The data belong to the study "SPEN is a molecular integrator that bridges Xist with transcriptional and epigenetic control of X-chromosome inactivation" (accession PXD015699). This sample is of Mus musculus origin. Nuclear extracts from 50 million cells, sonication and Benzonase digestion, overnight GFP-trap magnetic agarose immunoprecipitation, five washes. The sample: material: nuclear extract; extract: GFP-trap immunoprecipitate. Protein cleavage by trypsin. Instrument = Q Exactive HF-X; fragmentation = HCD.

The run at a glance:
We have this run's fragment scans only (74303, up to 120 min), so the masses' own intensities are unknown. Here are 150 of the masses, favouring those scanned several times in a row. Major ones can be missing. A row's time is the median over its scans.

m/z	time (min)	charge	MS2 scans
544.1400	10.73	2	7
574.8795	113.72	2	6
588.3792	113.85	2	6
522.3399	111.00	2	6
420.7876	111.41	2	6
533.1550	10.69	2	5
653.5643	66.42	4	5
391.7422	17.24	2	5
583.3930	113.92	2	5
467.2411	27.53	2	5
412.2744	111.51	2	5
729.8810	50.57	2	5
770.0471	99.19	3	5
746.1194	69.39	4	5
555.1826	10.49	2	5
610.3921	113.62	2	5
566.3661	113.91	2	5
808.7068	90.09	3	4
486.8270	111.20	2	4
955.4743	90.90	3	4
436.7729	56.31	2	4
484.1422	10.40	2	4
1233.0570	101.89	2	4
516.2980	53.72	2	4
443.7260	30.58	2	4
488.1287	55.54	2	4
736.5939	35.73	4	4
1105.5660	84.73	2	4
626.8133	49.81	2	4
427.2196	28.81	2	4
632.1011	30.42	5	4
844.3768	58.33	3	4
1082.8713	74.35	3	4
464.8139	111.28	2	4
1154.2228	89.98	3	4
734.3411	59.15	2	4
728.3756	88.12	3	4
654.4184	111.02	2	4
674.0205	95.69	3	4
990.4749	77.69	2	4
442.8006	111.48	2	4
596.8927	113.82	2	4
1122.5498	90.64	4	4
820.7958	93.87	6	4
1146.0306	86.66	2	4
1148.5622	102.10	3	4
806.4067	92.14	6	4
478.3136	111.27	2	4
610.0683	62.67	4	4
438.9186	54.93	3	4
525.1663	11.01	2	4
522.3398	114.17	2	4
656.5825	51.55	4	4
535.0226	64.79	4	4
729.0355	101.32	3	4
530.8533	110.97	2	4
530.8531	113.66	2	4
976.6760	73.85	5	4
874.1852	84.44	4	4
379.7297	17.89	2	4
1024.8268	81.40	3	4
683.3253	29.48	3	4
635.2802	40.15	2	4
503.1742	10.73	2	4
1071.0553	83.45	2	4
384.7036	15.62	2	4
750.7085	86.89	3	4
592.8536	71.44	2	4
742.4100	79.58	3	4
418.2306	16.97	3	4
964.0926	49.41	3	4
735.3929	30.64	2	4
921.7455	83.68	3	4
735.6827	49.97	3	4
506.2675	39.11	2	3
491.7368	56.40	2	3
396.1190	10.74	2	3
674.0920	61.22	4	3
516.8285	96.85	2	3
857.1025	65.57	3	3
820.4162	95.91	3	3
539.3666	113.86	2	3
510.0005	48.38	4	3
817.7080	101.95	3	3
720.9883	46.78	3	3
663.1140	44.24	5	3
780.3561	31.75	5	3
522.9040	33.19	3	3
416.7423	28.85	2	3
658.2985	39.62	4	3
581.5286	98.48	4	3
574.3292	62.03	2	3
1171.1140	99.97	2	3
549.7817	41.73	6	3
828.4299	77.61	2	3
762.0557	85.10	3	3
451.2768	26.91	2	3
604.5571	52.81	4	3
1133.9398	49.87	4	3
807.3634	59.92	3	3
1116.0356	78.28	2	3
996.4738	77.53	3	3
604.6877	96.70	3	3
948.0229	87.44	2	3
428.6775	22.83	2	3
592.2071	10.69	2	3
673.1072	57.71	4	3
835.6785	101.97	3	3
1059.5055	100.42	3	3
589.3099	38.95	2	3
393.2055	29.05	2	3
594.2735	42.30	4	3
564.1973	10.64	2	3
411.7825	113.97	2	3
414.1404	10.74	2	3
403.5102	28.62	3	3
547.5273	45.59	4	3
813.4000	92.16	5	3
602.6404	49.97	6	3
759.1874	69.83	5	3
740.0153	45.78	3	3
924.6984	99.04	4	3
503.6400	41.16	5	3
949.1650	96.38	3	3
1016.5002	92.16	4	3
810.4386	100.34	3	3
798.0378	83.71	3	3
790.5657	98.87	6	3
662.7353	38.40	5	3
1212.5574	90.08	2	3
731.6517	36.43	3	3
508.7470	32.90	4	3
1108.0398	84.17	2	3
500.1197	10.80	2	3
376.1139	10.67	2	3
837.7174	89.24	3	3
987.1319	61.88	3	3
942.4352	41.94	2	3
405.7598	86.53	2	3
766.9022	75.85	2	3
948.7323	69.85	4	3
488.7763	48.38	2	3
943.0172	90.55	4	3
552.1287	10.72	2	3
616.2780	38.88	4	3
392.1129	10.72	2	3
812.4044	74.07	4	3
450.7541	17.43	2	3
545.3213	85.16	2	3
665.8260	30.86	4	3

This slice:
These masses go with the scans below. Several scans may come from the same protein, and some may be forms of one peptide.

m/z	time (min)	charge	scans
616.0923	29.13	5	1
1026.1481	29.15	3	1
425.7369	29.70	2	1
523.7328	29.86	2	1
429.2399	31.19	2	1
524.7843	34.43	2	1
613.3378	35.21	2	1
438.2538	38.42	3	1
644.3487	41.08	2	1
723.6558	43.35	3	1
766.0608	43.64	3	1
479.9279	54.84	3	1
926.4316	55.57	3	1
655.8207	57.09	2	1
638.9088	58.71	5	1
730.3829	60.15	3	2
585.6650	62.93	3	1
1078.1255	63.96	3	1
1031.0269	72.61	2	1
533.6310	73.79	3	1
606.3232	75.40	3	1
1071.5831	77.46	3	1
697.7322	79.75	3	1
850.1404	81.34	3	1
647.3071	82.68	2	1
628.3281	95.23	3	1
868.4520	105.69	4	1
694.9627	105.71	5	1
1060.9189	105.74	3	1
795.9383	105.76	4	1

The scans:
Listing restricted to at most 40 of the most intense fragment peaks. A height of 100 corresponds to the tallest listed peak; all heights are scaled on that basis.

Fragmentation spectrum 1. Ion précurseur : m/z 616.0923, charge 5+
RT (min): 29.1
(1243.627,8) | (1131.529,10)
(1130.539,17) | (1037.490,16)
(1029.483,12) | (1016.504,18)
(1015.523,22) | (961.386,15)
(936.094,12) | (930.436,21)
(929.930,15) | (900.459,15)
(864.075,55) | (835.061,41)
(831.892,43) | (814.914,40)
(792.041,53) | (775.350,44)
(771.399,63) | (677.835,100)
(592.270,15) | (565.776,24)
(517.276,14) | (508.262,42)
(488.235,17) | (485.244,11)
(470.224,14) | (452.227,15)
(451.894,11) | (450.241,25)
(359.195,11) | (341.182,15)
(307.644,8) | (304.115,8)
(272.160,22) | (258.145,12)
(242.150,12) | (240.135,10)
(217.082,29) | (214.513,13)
Matched peaks:
1015.523  y9
508.262  y9++
1130.539  y10
565.776  y10++
1243.627  y11
771.399  y14++
814.914  y15++
1037.490  y19++
792.041  y22+++
272.160  b3
359.195  b4
488.235  b5
677.835  y12-NH3++
341.182  b4-H2O
470.224  b5-H2O
217.082  SE internal
240.135  GLS-H2O internal
242.150  LQ internal
258.145  GLS internal
304.115  SES internal
Candidate: TGLSESGAGDKSQDDSGLQLDHGQESTTKK, 0.90
Source protein: PWWP domain-containing DNA repair factor 3A (Pwwp3a, Q6DID5)

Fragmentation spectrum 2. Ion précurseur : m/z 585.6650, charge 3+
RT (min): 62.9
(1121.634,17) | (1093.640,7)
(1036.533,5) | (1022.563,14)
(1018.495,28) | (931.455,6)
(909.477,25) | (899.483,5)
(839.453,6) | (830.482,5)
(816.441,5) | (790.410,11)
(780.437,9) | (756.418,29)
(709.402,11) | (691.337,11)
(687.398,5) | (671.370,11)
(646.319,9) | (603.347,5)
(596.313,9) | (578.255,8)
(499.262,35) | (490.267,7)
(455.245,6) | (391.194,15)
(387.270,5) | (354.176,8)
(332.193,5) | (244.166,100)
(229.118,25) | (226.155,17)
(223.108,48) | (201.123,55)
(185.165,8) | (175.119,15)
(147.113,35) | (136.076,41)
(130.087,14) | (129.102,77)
Matched peaks:
147.113  y1
244.166  y2
499.262  b4
596.313  b5
709.402  b6
780.437  b7
909.477  b8
455.245  b8++
1022.563  b9
1121.634  b10
756.418  b13++
129.102  y1-H2O
130.087  y1-NH3
226.155  y2-H2O
1093.640  a10
490.267  VKFD internal
Candidate: RVQDPLAELVKFDPK, 0.99
Source protein: S1 RNA-binding domain-containing protein 1 (Srbd1, Q497V5)
Further peaks fit a co-eluting peptide: DILGGNGISDEYHVIR [z=3] - y1 175.119, b2 229.118, y3 387.270, y5 687.398, y6 816.441, y8 1018.495

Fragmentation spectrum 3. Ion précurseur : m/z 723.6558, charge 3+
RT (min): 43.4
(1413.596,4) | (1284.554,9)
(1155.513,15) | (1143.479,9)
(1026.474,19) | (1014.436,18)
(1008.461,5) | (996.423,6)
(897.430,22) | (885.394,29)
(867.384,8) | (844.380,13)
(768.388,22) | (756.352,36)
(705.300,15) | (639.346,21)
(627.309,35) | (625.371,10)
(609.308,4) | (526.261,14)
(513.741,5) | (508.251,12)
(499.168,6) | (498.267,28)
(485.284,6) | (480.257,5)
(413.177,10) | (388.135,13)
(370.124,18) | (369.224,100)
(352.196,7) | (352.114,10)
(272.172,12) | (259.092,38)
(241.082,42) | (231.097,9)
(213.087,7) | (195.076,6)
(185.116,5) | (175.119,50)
Matched peaks:
175.119  y1
272.172  y2
369.224  y3
185.116  y3++
498.267  y4
627.309  y5
756.352  y6
885.394  y7
1014.436  y8
1143.479  y9
413.177  b4
526.261  b5
639.346  b6
768.388  b7
897.430  b8
1026.474  b9
513.741  b9++
1155.513  b10
1284.554  b11
1413.596  b12
352.196  y3-NH3
480.257  y4-H2O
867.384  y7-H2O
996.423  y8-H2O
508.251  b5-H2O
1008.461  b9-H2O
231.097  EE-CO internal
241.082  EE-H2O internal
259.092  EE internal
370.124  EEE-H2O internal
388.135  EEE internal
Candidate: STHSLLEEEEEEEEEPPR, 0.99
Source protein: PWWP domain-containing DNA repair factor 3A (Pwwp3a, Q6DID5)

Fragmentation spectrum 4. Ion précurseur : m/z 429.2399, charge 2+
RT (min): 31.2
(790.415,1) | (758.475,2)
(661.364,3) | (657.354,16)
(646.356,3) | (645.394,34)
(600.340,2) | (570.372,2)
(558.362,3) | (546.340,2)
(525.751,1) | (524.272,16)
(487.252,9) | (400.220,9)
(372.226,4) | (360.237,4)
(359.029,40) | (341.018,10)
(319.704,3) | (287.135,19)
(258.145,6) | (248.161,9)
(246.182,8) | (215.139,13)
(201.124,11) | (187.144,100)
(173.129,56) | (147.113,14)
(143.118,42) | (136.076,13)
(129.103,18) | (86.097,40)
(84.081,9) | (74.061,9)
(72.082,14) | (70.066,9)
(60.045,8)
Matched peaks:
147.113  y1
487.252  y5
600.340  y6
657.354  y7
201.124  b2
258.145  b3
129.103  y1-H2O
60.045  a1
173.129  a2
70.066  immonium P
84.081  immonium K-NH3
86.097  immonium L/I
Candidate: SLGLGPGEK, 0.95
Source protein: S1 RNA-binding domain-containing protein 1 (Srbd1, Q497V5)

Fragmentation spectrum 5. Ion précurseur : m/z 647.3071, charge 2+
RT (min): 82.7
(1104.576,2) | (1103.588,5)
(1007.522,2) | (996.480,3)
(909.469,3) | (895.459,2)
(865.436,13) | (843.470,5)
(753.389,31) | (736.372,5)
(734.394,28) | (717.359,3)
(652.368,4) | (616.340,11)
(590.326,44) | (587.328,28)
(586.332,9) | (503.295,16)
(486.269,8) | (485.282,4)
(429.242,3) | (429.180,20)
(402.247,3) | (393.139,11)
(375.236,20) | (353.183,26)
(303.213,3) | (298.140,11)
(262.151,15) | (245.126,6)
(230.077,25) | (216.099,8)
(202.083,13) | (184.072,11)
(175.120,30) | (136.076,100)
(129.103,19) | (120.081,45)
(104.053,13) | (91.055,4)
Matched peaks:
175.120  y1
402.247  y3
587.328  y5
734.394  y6
865.436  y7
996.480  y8
298.140  b3
429.180  b4
104.053  immonium M
120.081  immonium F
Candidate: (pyro)-QSVMMFGQNLR, 0.99
Source protein: S1 RNA-binding domain-containing protein 1 (Srbd1, Q497V5)
Further peaks fit a co-eluting peptide: IAPLAEGALPYNLAELQR [z=3] - y5 616.340, b7 652.368, y7 843.470, y9 1103.588

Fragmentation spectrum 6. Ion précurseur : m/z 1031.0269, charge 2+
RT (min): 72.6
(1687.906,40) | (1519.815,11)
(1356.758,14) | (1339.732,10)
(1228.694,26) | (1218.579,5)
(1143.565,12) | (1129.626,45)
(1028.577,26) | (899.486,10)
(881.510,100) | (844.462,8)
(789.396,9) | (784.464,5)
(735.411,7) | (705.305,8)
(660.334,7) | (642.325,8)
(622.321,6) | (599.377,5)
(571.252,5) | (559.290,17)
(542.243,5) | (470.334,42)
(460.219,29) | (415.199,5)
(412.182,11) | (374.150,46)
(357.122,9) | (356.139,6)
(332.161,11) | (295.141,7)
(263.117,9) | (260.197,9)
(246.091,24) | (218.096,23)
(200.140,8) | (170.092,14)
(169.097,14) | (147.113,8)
Matched peaks:
147.113  y1
260.197  y2
470.334  y4
599.377  y5
784.464  y7
881.510  y8
1028.577  y9
1129.626  y10
1228.694  y11
1356.758  y12
1519.815  y13
1687.906  y15
844.462  y15++
246.091  b2
374.150  b3
542.243  b5
705.305  b6
1339.732  y12-NH3
899.486  y16-H2O++
356.139  b3-H2O
357.122  b3-NH3
218.096  a2
169.097  PA internal
332.161  PAY internal
412.182  PGQE internal
460.219  QPAY internal
559.290  PAYQV internal
622.321  PGQEPI internal
660.334  PAYQVT internal
Candidate: NMQPAYQVTFPGQEPILK, 0.99
Source protein: Eukaryotic translation initiation factor 2D (Eif2d, Q61211)

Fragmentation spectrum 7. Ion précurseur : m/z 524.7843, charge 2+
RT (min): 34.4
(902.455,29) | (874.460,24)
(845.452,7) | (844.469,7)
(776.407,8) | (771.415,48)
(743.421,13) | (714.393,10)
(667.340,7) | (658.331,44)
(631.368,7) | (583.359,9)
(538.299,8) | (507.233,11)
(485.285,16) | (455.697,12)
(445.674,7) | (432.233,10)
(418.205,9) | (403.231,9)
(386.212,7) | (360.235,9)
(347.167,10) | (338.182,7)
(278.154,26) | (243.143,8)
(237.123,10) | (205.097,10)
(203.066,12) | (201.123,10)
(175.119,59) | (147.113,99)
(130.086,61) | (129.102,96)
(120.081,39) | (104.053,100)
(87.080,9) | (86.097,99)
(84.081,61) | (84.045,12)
Matched peaks:
147.113  y1
278.154  y2
844.469  y7
205.097  b2
432.233  b4
658.331  b6
771.415  b7
386.212  b7++
902.455  b8
129.102  y1-H2O
130.086  y1-NH3
743.421  a7
874.460  a8
84.045  immonium E-H2O
84.081  immonium K-NH3
86.097  immonium L/I
104.053  immonium M
120.081  immonium F
Candidate: GFARPELMK, 0.99
Source protein: S1 RNA-binding domain-containing protein 1 (Srbd1, Q497V5)

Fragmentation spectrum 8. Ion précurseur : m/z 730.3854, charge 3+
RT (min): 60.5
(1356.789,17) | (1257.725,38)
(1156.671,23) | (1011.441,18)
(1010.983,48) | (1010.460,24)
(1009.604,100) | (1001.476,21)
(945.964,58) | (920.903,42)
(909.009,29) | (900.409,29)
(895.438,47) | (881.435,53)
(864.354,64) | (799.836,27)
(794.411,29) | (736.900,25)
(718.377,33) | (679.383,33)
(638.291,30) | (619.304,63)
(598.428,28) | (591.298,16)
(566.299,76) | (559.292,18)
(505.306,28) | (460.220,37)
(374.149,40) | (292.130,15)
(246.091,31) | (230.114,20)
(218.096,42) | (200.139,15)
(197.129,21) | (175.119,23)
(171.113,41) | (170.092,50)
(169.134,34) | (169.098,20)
Compared with scan 6, this peptide measures about 128.10 Da heavier. Recurring here: that scan's b2 and b3. Moved by the same mass: scan 6's y4 to 598.428 (y5 here), y8 to 1009.604 (y9 here), y9 to 1156.671 (y10 here), y10 to 1257.725 (y11 here), y11 to 1356.789 (y12 here).
Matched peaks:
598.428  y5
1009.604  y9
505.306  y9++
1156.671  y10
1257.725  y11
1356.789  y12
246.091  b2
374.149  b3
218.096  a2
460.220  QPAY internal
559.292  PAYQV internal
Candidate: NMQPAYQVTFPGQEPILKK, 0.90
Source protein: Eukaryotic translation initiation factor 2D (Eif2d, Q61211)

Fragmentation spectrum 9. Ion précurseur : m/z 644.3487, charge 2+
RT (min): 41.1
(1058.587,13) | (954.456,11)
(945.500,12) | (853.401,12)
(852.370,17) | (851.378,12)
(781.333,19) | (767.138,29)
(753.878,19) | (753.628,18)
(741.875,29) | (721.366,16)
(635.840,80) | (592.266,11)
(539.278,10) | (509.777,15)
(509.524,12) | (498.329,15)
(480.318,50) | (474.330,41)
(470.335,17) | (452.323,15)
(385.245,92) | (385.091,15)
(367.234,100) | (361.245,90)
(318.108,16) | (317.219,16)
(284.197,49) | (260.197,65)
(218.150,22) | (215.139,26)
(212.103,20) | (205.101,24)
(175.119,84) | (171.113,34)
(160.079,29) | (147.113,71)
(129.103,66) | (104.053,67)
Matched peaks:
147.113  y1
218.150  y2
317.219  y3
945.500  y8
1058.587  y9
129.103  y1-H2O
212.103  b2-H2O
954.456  b8-NH3
635.840  parent-NH3++
Candidate: QTLDELRDVAK, 0.99
Source protein: S1 RNA-binding domain-containing protein 1 (Srbd1, Q497V5)

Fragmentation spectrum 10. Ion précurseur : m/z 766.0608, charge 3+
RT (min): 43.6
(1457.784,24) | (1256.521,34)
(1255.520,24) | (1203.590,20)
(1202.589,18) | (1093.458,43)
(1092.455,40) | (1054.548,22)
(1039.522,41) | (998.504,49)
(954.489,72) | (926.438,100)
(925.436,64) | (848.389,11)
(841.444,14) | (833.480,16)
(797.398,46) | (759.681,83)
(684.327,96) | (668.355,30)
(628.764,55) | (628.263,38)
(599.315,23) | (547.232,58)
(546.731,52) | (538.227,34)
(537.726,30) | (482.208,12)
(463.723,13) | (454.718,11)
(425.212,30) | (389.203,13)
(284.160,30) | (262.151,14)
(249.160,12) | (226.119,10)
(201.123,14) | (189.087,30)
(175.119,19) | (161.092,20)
Matched peaks:
833.480  y7
1457.784  y13
841.444  y15++
954.489  y17++
1054.548  y19++
189.087  b2
389.203  b4
284.160  b3-H2O
684.327  b7-H2O
161.092  a2
Candidate: TSLSPESHPIEDGITLSQKEK, 0.90
Source protein: PWWP domain-containing DNA repair factor 3A (Pwwp3a, Q6DID5)

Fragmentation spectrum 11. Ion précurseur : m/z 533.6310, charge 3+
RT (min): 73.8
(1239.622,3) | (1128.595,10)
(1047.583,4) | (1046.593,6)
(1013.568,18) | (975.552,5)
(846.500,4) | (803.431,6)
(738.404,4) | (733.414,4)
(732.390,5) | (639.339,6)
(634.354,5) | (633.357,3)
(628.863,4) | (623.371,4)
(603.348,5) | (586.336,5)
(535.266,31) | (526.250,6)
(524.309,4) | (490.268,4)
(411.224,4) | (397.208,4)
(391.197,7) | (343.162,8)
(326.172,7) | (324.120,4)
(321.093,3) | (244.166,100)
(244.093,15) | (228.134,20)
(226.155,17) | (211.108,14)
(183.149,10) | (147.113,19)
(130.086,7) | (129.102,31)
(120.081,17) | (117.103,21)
Compared with scan 2, the neutral mass is about 156.10 Da lighter. Shared peaks include that scan's y1 and y2. Moved by the same mass: scan 2's b4 to 343.162 (b3 here).
Matched peaks:
147.113  y1
244.166  y2
634.354  y5
733.414  y6
846.500  y7
975.552  y8
1046.593  y9
628.863  y11++
228.134  b2
343.162  b3
129.102  y1-H2O
130.086  y1-NH3
226.155  y2-H2O
211.108  b2-NH3
244.093  QD internal
326.172  DPL internal
391.197  KFD internal
397.208  DPLA internal
411.224  PLAE internal
490.268  VKFD internal
524.309  PLAEL internal
120.081  immonium F
Candidate: VQDPLAELVKFDPK, 0.99
Source protein: S1 RNA-binding domain-containing protein 1 (Srbd1, Q497V5)

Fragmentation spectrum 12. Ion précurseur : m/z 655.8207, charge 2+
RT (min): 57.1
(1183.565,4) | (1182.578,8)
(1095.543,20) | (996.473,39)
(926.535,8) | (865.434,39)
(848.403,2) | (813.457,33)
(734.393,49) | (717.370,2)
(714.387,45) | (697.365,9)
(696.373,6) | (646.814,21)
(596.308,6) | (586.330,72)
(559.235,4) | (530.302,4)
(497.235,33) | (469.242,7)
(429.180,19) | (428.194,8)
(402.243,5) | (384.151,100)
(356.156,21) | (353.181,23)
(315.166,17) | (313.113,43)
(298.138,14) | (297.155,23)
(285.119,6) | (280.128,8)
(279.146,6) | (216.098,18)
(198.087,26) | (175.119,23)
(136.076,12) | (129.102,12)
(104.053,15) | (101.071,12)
Against scan 5, the neutral mass is about 17.03 Da heavier. Shared peaks include scan 5's y1, y3, y6, y7 and y8. Moved by the same mass: that scan's b3 to 315.166.
Matched peaks:
175.119  y1
402.243  y3
530.302  y4
734.393  y6
865.434  y7
996.473  y8
1095.543  y9
1182.578  y10
216.098  b2
315.166  b3
717.370  y6-NH3
848.403  y7-NH3
198.087  b2-H2O
297.155  b3-H2O
298.138  b3-NH3
428.194  b4-H2O
429.180  b4-NH3
559.235  b5-H2O
101.071  a1
646.814  parent-H2O++
104.053  immonium M
Candidate: QSVMMFGQNLR, 0.99
Source protein: S1 RNA-binding domain-containing protein 1 (Srbd1, Q497V5)

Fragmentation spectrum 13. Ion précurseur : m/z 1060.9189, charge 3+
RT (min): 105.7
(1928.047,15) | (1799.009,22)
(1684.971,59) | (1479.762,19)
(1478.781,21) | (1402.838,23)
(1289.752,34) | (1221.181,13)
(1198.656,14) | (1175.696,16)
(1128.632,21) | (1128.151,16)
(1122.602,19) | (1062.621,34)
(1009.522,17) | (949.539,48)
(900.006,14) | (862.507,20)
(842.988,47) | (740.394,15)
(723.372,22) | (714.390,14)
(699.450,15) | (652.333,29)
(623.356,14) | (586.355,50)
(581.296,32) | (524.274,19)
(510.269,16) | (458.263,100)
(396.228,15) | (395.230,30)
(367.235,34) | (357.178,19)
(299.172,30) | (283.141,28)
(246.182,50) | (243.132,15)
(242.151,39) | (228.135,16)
Matched peaks:
246.182  y2
458.263  y4
586.355  y5
862.507  y7
949.539  y8
1062.621  y9
1289.752  y11
1402.838  y12
1684.971  y15
842.988  y15++
1799.009  y16
900.006  y16++
1928.047  y17
1128.151  y20++
1221.181  y21++
242.151  b2
299.172  b3
740.394  b8
395.230  b4-NH3
524.274  b5-NH3
581.296  b6-NH3
652.333  b7-NH3
723.372  b8-NH3
1009.522  b10-H2O
1122.602  b11-H2O
1478.781  b14-H2O
1479.762  b14-NH3
228.135  LN internal
243.132  LE internal
283.141  PGQ internal
357.178  LEN internal
396.228  PGQL internal
510.269  PGQLN internal
623.356  PGQLNL internal
Candidate: QLGLEGAAWTLLENPGQLNLLSYIKPDVK, 0.99
Source protein: S1 RNA-binding domain-containing protein 1 (Srbd1, Q497V5)

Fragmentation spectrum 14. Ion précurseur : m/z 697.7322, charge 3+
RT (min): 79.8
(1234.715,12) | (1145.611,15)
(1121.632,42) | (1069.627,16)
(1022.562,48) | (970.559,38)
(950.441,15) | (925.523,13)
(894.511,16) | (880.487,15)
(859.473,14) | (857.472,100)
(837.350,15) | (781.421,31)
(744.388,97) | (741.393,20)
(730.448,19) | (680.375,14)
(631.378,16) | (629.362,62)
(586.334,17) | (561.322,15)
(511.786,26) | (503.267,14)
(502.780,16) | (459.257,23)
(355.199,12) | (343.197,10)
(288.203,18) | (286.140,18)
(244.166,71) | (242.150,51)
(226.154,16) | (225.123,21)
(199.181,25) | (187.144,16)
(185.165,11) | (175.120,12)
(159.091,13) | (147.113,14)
Matched peaks:
147.113  y1
244.166  y2
459.257  y4
629.362  y6
744.388  y7
857.472  y8
970.559  y9
1069.627  y10
925.523  y17++
242.150  b2
343.197  b3
680.375  b6
781.421  b7
894.511  b8
1022.562  b9
511.786  b9++
1121.632  b10
561.322  b10++
1234.715  b11
226.154  y2-H2O
355.199  y3-NH3
225.123  b2-NH3
502.780  b9-H2O++
503.267  b9-NH3++
286.140  IDG internal
Candidate: LQTTVHTLQVIIDGLSQPK, 0.99
Source protein: S1 RNA-binding domain-containing protein 1 (Srbd1, Q497V5)

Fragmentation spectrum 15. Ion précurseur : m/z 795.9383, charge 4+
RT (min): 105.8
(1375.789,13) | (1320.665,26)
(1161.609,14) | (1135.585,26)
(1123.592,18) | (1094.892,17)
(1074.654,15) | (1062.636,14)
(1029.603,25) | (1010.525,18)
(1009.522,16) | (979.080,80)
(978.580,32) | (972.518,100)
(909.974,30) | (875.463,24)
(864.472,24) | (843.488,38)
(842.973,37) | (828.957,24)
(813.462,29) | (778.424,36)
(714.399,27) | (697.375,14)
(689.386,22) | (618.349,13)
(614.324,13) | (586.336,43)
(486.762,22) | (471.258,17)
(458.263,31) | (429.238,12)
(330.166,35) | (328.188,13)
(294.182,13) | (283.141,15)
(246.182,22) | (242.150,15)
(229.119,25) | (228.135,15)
Same neutral mass as scan 13, at another charge and at about the same time. Shared peaks include that scan's b2, y2, y4, y9 and y15++.
Matched peaks:
246.182  y2
458.263  y4
1062.636  y9
842.973  y15++
242.150  b2
1009.522  b10-H2O
1123.592  b11-NH3
1010.525  b10-H2O 13C
Candidate: QLGLEGAAWTLLENPGQLNLLSYIKPDVK, 0.60; or something unlisted, 0.40
Source protein: S1 RNA-binding domain-containing protein 1 (Srbd1, Q497V5), if the peptide is right

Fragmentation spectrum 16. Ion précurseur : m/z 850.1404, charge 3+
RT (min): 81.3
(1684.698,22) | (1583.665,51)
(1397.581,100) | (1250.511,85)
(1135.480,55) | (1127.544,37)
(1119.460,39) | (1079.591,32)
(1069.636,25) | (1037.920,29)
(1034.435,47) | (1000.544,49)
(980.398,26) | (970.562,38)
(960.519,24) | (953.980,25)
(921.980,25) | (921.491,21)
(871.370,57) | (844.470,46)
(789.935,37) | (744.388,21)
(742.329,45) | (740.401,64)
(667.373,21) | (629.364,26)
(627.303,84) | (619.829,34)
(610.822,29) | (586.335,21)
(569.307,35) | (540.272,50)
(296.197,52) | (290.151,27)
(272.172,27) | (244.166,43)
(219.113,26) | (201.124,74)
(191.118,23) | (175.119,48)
Against scan 14, the neutral mass is about 457.22 Da heavier. The peaks in common include that scan's y2, y6, y7, y9 and y10. Shifted by that mass, divided by the ion's charge: that scan's b9++ to 740.401 (b13++ here), b10++ to 789.935 (b14++ here).
Matched peaks:
244.166  y2
629.364  y6
744.388  y7
970.562  y9
1069.636  y10
1000.544  b9
569.307  b10++
619.829  b11++
740.401  b13++
789.935  b14++
610.822  b11-H2O++
667.373  b12-H2O++
844.470  parent-NH3+++
Candidate: TAERLQTTVHTLQVIIDGLSQPK, 0.90
Source protein: S1 RNA-binding domain-containing protein 1 (Srbd1, Q497V5)

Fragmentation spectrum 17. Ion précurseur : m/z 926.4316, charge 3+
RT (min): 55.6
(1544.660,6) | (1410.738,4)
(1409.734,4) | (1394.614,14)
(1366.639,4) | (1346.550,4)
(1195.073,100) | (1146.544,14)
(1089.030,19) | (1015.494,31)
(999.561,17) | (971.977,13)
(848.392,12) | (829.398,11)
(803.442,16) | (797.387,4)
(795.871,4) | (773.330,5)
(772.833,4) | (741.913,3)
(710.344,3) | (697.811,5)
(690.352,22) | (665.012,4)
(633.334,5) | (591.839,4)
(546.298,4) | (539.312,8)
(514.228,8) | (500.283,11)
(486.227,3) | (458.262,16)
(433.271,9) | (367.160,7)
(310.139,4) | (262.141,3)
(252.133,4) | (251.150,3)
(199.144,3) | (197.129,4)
Matched peaks: no assignments
Candidate: no confident match

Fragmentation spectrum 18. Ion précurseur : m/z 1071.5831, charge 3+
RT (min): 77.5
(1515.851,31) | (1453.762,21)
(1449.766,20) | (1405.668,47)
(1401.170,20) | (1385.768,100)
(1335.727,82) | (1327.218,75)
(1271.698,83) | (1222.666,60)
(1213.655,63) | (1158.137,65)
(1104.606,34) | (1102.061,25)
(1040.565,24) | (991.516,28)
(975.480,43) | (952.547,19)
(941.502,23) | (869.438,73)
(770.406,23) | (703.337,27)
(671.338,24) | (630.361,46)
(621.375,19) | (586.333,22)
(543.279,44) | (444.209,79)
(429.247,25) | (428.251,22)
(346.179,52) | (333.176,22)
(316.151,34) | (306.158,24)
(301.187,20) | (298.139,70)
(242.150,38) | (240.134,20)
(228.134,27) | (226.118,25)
Matched peaks:
301.187  y3
991.516  y8
1104.606  y9
1515.851  y13
1158.137  y20++
1271.698  y22++
1335.727  y23++
316.151  b3
444.209  b4
543.279  b5
671.338  b6
770.406  b7
1213.655  y21-NH3++
1327.218  y23-NH3++
298.139  b3-H2O
869.438  b16-NH3++
228.134  QV internal
242.150  LQ internal
428.251  SLQV internal
Candidate: DSLQVQVQGNQIHHLGQLLLEEYRLPGK, 0.90
Source protein: Eukaryotic translation initiation factor 2D (Eif2d, Q61211)

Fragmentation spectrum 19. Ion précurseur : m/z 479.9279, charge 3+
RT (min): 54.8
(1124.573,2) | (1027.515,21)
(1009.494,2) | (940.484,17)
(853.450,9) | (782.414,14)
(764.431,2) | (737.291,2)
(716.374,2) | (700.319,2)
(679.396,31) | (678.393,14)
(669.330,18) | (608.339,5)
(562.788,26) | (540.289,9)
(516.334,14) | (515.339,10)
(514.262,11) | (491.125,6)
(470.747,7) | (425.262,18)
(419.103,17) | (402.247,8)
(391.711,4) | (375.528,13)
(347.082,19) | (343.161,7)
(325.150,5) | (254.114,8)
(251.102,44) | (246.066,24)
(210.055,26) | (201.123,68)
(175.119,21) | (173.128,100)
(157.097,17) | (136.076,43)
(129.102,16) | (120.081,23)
Matched peaks:
175.119  y1
425.262  y3
540.289  y4
669.330  y5
782.414  y6
391.711  y6++
853.450  y7
940.484  y8
470.747  y8++
1027.515  y9
514.262  y9++
1124.573  y10
562.788  y10++
375.528  y10+++
201.123  b2
173.128  a2
343.161  PSSA internal
Candidate: SLLPSSALEDHLR, 0.99
Source protein: PWWP domain-containing DNA repair factor 3A (Pwwp3a, Q6DID5)

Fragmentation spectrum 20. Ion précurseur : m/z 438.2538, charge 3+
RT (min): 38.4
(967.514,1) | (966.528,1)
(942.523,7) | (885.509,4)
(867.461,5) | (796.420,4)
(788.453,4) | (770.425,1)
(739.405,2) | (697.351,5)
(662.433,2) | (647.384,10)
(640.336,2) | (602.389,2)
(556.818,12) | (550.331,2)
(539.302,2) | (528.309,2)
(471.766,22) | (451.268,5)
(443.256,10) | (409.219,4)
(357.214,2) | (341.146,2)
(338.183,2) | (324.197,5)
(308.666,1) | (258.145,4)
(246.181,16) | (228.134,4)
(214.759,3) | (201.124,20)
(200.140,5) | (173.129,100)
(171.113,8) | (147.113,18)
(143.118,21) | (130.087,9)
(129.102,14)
Relative to scan 4, this peptide measures about 455.27 Da heavier. Shared peaks include that scan's b2, b3 and y1. Moved by the same mass: that scan's y5 to 942.523 (y9 here).
Matched peaks:
147.113  y1
246.181  y2
602.389  y5
788.453  y7
885.509  y8
443.256  y8++
942.523  y9
471.766  y9++
528.309  y10++
556.818  y11++
201.124  b2
258.145  b3
129.102  y1-H2O
130.087  y1-NH3
357.214  y3-H2O
173.129  a2
143.118  LG-CO internal
171.113  LG internal
228.134  GLG internal
341.146  GPGE internal
Candidate: SLGLGPGEKVEVK, 0.99
Source protein: S1 RNA-binding domain-containing protein 1 (Srbd1, Q497V5)

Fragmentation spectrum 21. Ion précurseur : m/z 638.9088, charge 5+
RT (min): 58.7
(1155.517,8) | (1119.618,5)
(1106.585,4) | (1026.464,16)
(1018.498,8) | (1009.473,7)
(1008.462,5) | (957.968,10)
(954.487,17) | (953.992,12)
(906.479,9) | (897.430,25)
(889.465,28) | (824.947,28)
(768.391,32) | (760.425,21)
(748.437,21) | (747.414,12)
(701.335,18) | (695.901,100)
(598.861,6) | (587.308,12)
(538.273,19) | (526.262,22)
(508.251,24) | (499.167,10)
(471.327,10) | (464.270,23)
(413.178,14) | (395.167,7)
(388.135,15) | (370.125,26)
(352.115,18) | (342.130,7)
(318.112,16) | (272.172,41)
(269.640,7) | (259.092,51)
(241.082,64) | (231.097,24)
Relative to scan 3, the neutral mass is about 1021.56 Da heavier. Shared peaks include scan 3's b4, b5, b7, b8, b9, b10 and y2. Moved by the same mass, divided by the ion's charge: that scan's y3++ to 695.901 (y11++ here).
Matched peaks:
272.172  y2
538.273  y4
269.640  y4++
701.335  y5
695.901  y11++
464.270  y11+++
760.425  y12++
824.947  y13++
889.465  y14++
953.992  y15++
1018.498  y16++
413.178  b4
526.262  b5
768.391  b7
897.430  b8
1026.464  b9
1155.517  b10
395.167  b4-H2O
508.251  b5-H2O
1008.462  b9-H2O
231.097  EE-CO internal
241.082  EE-H2O internal
259.092  EE internal
370.125  EEE-H2O internal
388.135  EEE internal
954.487  y15++ 13C
Candidate: STHSLLEEEEEEEEEPPRILLYHEPR, 0.99
Source protein: PWWP domain-containing DNA repair factor 3A (Pwwp3a, Q6DID5)

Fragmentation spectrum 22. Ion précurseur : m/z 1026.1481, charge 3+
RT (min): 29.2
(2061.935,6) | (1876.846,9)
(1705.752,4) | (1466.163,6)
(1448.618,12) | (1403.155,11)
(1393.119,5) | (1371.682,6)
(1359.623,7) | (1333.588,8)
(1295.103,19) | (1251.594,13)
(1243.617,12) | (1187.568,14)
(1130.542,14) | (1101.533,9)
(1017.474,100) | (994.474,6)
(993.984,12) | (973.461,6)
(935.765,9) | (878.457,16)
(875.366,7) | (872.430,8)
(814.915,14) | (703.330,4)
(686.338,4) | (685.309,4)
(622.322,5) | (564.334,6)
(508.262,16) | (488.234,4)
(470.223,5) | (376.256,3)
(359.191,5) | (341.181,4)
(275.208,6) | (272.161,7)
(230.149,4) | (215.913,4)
The same neutral mass as scan 1, at another charge and at about the same time. Shared peaks include that scan's b3, b4, b5, y9++, y10, y11 and y15++.
Matched peaks:
275.208  y2
376.256  y3
564.334  y5
878.457  y8
508.262  y9++
1130.542  y10
1243.617  y11
622.322  y11++
1371.682  y12
686.338  y12++
814.915  y15++
872.430  y16++
993.984  y18++
1101.533  y20++
1187.568  y22++
1251.594  y24++
1295.103  y25++
1359.623  y26++
1403.155  y27++
935.765  y27+++
973.461  y28+++
272.161  b3
359.191  b4
488.234  b5
703.330  b8
875.366  b10
1333.588  b14
1448.618  b15
1705.752  b18
2061.935  b21
230.149  y4-H2O++
341.181  b4-H2O
470.223  b5-H2O
685.309  b8-H2O
1393.119  b28-NH3++
Candidate: TGLSESGAGDKSQDDSGLQLDHGQESTTKK, 0.99
Source protein: PWWP domain-containing DNA repair factor 3A (Pwwp3a, Q6DID5)

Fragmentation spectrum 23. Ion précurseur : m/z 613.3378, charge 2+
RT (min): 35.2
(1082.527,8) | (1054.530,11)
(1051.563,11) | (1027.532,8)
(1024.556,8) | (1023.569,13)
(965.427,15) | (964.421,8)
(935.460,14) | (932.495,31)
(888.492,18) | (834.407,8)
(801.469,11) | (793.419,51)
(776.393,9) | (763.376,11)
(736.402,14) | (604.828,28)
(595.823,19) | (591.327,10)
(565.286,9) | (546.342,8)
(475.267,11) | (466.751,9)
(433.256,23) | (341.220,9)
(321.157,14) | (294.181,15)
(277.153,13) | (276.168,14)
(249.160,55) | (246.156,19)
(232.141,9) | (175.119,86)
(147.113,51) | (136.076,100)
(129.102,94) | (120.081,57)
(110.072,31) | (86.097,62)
Matched peaks:
175.119  y1
736.402  y6
793.419  y7
475.267  y8++
277.153  b2
433.256  b3
801.469  b7
888.492  b8
1051.563  b9
321.157  y2-NH3
776.393  y7-NH3
932.495  y8-NH3
466.751  y8-NH3++
249.160  a2
1023.569  a9
604.828  parent-NH3++
86.097  immonium L/I
136.076  immonium Y
Candidate: YIRGPTLSYR, 0.99
Source protein: PWWP domain-containing DNA repair factor 3A (Pwwp3a, Q6DID5)

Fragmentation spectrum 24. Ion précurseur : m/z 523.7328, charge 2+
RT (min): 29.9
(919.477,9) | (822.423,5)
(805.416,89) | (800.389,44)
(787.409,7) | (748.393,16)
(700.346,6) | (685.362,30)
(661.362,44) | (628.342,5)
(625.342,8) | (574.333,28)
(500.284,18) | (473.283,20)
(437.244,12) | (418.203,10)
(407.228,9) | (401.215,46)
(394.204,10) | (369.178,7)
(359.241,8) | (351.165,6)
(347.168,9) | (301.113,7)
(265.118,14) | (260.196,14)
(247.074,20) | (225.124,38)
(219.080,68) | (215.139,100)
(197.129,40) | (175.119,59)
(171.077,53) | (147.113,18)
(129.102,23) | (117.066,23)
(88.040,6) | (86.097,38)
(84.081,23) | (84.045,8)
Matched peaks:
175.119  y1
401.215  y3
500.284  y4
628.342  y5
685.362  y6
800.389  y7
247.074  b2
88.040  a1
219.080  a2
301.113  DGQ internal
84.045  immonium E-H2O
Candidate: DMDGQVPER, 0.99
Source protein: PWWP domain-containing DNA repair factor 3A (Pwwp3a, Q6DID5)

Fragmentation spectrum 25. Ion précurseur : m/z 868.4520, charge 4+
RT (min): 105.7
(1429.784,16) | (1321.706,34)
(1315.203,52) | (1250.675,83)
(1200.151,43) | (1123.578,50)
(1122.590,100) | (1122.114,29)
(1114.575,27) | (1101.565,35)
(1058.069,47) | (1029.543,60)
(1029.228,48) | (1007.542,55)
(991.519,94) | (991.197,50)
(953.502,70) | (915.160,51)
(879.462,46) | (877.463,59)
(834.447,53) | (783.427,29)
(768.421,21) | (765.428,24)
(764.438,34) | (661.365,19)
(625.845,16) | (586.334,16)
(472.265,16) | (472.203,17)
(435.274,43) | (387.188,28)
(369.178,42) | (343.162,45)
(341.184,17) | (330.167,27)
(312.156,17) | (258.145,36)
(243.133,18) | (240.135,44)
Matched peaks:
435.274  y3
764.438  y6
879.462  y7
1007.542  y8
1122.590  y9
1250.675  y10
625.845  y10++
1321.706  y11
661.365  y11++
783.427  y13++
1058.069  y18++
1122.114  y19++
1200.151  y21++
1315.203  y23++
991.197  y26+++
258.145  b3
387.188  b4
953.502  b18++
240.135  b3-H2O
369.178  b4-H2O
312.156  LSE-H2O internal
330.167  LSE internal
343.162  LND internal
Candidate: GLSELNDIETGVQHILADMIAKDKDTLDFIR, 0.99
Source protein: S1 RNA-binding domain-containing protein 1 (Srbd1, Q497V5)

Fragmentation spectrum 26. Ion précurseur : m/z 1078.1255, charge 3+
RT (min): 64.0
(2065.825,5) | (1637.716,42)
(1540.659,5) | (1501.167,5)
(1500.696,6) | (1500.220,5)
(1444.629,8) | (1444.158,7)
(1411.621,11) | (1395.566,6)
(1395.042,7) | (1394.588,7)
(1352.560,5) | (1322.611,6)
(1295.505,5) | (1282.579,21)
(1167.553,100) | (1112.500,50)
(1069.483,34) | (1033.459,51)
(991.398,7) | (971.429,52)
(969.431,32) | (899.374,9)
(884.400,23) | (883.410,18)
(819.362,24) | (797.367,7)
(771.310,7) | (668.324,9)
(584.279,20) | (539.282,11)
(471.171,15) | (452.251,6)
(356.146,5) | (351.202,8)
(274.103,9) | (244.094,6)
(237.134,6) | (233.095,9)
Matched peaks:
351.202  y3
452.251  y4
539.282  y5
668.324  y6
797.367  y7
884.400  y8
971.429  y9
1167.553  y11
584.279  y11++
1282.579  y12
1411.621  y13
1540.659  y14
1637.716  y15
819.362  y15++
883.410  y16++
969.431  y18++
1033.459  y20++
1112.500  y22++
1295.505  b14
2065.825  b21
1394.588  y13-NH3
244.094  AGD internal
356.146  PEE internal
471.171  PEED internal
Candidate: SCSGE(-h2o)VTM(ox)LCSAGAGDKPEEDPVSSEESTGFK, 0.25; or S(-h2o)CSGEVTM(ox)LCSAGAGDKPEEDPVSSEESTGFK, 0.20; or SCS(-h2o)GEVTM(ox)LCSAGAGDKPEEDPVSSEESTGFK, 0.20; or SCSGEVT(-h2o)M(ox)LCSAGAGDKPEEDPVSSEESTGFK, 0.15; or something unlisted, 0.20
The doubt is over which residue is modified.
Source protein: PWWP domain-containing DNA repair factor 3A (Pwwp3a, Q6DID5)

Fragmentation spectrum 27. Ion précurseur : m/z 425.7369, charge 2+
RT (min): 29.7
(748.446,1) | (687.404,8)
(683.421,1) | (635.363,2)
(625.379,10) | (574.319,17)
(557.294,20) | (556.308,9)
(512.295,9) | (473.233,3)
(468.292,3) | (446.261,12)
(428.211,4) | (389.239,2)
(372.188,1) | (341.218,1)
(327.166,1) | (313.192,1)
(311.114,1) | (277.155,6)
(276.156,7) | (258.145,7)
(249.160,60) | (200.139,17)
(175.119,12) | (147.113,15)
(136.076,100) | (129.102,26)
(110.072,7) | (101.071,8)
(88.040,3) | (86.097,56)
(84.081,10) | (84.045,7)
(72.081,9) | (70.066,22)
Matched peaks:
147.113  y1
276.156  y2
389.239  y3
446.261  y4
574.319  y5
687.404  y6
277.155  b2
129.102  y1-H2O
258.145  y2-H2O
556.308  y5-H2O
557.294  y5-NH3
249.160  a2
428.211  QGLE internal
84.045  immonium E-H2O
84.081  immonium K-NH3
86.097  immonium L/I
101.071  immonium Q
136.076  immonium Y
Candidate: YIQGLEK, 0.50; or YLQGLEK, 0.50
The I/L forms fit the peaks equally well.
Source protein: Eukaryotic translation initiation factor 2D (Eif2d, Q61211) (or a close relative)
Further peaks fit a co-eluting peptide: GGEKTPVSGSLKSPVPR [z=4] - y1 175.119, b4 372.188, y4 468.292, b5 473.233, y6 683.421

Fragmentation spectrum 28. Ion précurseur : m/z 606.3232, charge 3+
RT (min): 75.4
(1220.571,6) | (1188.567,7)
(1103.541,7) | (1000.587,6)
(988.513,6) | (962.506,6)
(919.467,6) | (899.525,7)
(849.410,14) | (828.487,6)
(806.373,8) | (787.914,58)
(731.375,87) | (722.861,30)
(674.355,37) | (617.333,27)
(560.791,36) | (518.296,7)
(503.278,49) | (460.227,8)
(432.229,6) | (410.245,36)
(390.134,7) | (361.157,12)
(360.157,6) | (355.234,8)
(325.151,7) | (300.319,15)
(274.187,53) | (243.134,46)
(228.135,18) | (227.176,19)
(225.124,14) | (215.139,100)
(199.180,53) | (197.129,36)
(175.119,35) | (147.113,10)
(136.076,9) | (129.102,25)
Matched peaks:
175.119  y1
274.187  y2
410.245  y6++
503.278  y8++
560.791  y9++
617.333  y10++
674.355  y11++
731.375  y12++
787.914  y13++
243.134  b2
988.513  y8-NH3
1103.541  y9-NH3
722.861  y12-NH3++
225.124  b2-H2O
215.139  a2
199.180  LI-CO internal
227.176  LI internal
228.135  IN internal
Candidate: ELINNLDADFLREVR, 0.99
Source protein: S1 RNA-binding domain-containing protein 1 (Srbd1, Q497V5)

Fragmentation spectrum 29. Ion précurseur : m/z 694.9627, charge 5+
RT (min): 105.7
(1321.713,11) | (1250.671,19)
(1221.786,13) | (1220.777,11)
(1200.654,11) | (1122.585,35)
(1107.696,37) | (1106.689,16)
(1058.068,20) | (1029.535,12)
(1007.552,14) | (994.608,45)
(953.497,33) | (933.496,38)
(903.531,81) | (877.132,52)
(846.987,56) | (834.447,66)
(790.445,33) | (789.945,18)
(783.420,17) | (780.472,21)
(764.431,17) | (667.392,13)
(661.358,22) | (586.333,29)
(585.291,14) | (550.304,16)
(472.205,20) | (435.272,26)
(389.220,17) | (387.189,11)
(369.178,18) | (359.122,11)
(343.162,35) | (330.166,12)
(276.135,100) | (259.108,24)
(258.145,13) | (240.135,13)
Same neutral mass as scan 25, in a different charge state and at about the same time. The peaks in common include that scan's y6, y8, y9, y10, y11, y11++, y13++ and y18++.
Matched peaks:
435.272  y3
550.304  y4
764.431  y6
1007.552  y8
1122.585  y9
1250.671  y10
1321.713  y11
661.358  y11++
783.420  y13++
1058.068  y18++
877.132  y23+++
258.145  b3
387.189  b4
953.497  b18++
240.135  b3-H2O
369.178  b4-H2O
330.166  LSE internal
343.162  LND internal
472.205  ELND internal
Candidate: GLSELNDIETGVQHILADMIAKDKDTLDFIR, 0.90
Source protein: S1 RNA-binding domain-containing protein 1 (Srbd1, Q497V5)

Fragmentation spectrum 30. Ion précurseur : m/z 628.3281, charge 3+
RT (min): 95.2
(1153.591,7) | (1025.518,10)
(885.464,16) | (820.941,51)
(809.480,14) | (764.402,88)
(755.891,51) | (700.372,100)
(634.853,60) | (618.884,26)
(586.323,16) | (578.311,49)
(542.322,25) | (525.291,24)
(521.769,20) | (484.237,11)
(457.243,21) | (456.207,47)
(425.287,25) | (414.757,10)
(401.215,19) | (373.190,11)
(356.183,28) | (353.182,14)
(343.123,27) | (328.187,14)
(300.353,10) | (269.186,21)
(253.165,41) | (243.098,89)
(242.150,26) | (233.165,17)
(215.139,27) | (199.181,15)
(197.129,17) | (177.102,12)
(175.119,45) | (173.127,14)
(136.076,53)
Matched peaks:
175.119  y1
542.322  y5
457.243  y8++
521.769  y9++
578.311  y10++
634.853  y11++
700.372  y12++
764.402  y13++
820.941  y14++
885.464  y15++
243.098  b2
356.183  b3
484.237  b4
525.291  y5-NH3
755.891  y13-NH3++
328.187  a3
242.150  LQ internal
373.190  LQM internal
Candidate: (ac)-AELQMLLEEEIPGGRR, 0.99
Source protein: Abl interactor 2 (Abi2, P62484)

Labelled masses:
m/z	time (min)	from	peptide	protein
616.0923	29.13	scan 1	TGLSESGAGDKSQDDSGLQLDHGQESTTKK	Pwwp3a
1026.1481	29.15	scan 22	TGLSESGAGDKSQDDSGLQLDHGQESTTKK	Pwwp3a
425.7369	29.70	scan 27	YIQGLEK (I or L uncertain)	Eif2d (or a close relative)
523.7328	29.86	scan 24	DMDGQVPER	Pwwp3a
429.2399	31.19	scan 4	SLGLGPGEK	Srbd1
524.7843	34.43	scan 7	GFARPELMK	Srbd1
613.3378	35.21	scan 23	YIRGPTLSYR	Pwwp3a
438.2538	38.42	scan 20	SLGLGPGEKVEVK	Srbd1
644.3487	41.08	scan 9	QTLDELRDVAK	Srbd1
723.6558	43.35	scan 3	STHSLLEEEEEEEEEPPR	Pwwp3a
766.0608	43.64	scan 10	TSLSPESHPIEDGITLSQKEK	Pwwp3a
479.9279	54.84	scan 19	SLLPSSALEDHLR	Pwwp3a
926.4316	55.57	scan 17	no label	-
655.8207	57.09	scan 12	QSVMMFGQNLR	Srbd1
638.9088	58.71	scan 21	STHSLLEEEEEEEEEPPRILLYHEPR	Pwwp3a
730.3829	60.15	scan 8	NMQPAYQVTFPGQEPILKK	Eif2d
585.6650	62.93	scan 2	RVQDPLAELVKFDPK	Srbd1
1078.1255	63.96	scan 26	SCSGE(-h2o)VTM(ox)LCSAGAGDKPEEDPVSSEESTGFK (site uncertain)	Pwwp3a
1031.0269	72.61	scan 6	NMQPAYQVTFPGQEPILK	Eif2d
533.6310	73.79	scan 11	VQDPLAELVKFDPK	Srbd1
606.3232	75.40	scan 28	ELINNLDADFLREVR	Srbd1
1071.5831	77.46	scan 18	DSLQVQVQGNQIHHLGQLLLEEYRLPGK	Eif2d
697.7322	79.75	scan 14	LQTTVHTLQVIIDGLSQPK	Srbd1
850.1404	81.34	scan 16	TAERLQTTVHTLQVIIDGLSQPK	Srbd1
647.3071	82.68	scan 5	(pyro)-QSVMMFGQNLR	Srbd1
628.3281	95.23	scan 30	(ac)-AELQMLLEEEIPGGRR	Abi2
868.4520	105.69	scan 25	GLSELNDIETGVQHILADMIAKDKDTLDFIR	Srbd1
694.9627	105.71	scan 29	GLSELNDIETGVQHILADMIAKDKDTLDFIR	Srbd1
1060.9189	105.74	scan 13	QLGLEGAAWTLLENPGQLNLLSYIKPDVK	Srbd1
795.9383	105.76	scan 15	QLGLEGAAWTLLENPGQLNLLSYIKPDVK (uncertain)	Srbd1, if the peptide is right

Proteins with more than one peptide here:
- Scans 1, 3, 10, 19, 21, 22, 23, 24 and 26: 8 peptides of PWWP domain-containing DNA repair factor 3A (Pwwp3a, Q6DID5). These scans cover residues 102-122, 163-175, 182-211, 322-379, 610-618 and 655-664 of its 682 residues.
- Scans 2, 4, 5, 7, 9, 11, 12, 13, 14, 16, 20, 25, 28 and 29: 12 peptides of S1 RNA-binding domain-containing protein 1 (Srbd1, Q497V5). These scans cover residues 246-271, 324-383, 470-478, 511-521, 656-670, 858-880 and 951-963 of its 982 residues. Scan 15 may belong here too.
- Scans 6, 8, 18 and 27: 4 peptides of Eukaryotic translation initiation factor 2D (Eif2d, Q61211). These scans cover residues 454-472 and 529-563 of its 570 residues. 1 of the peptides could also come from a close relative.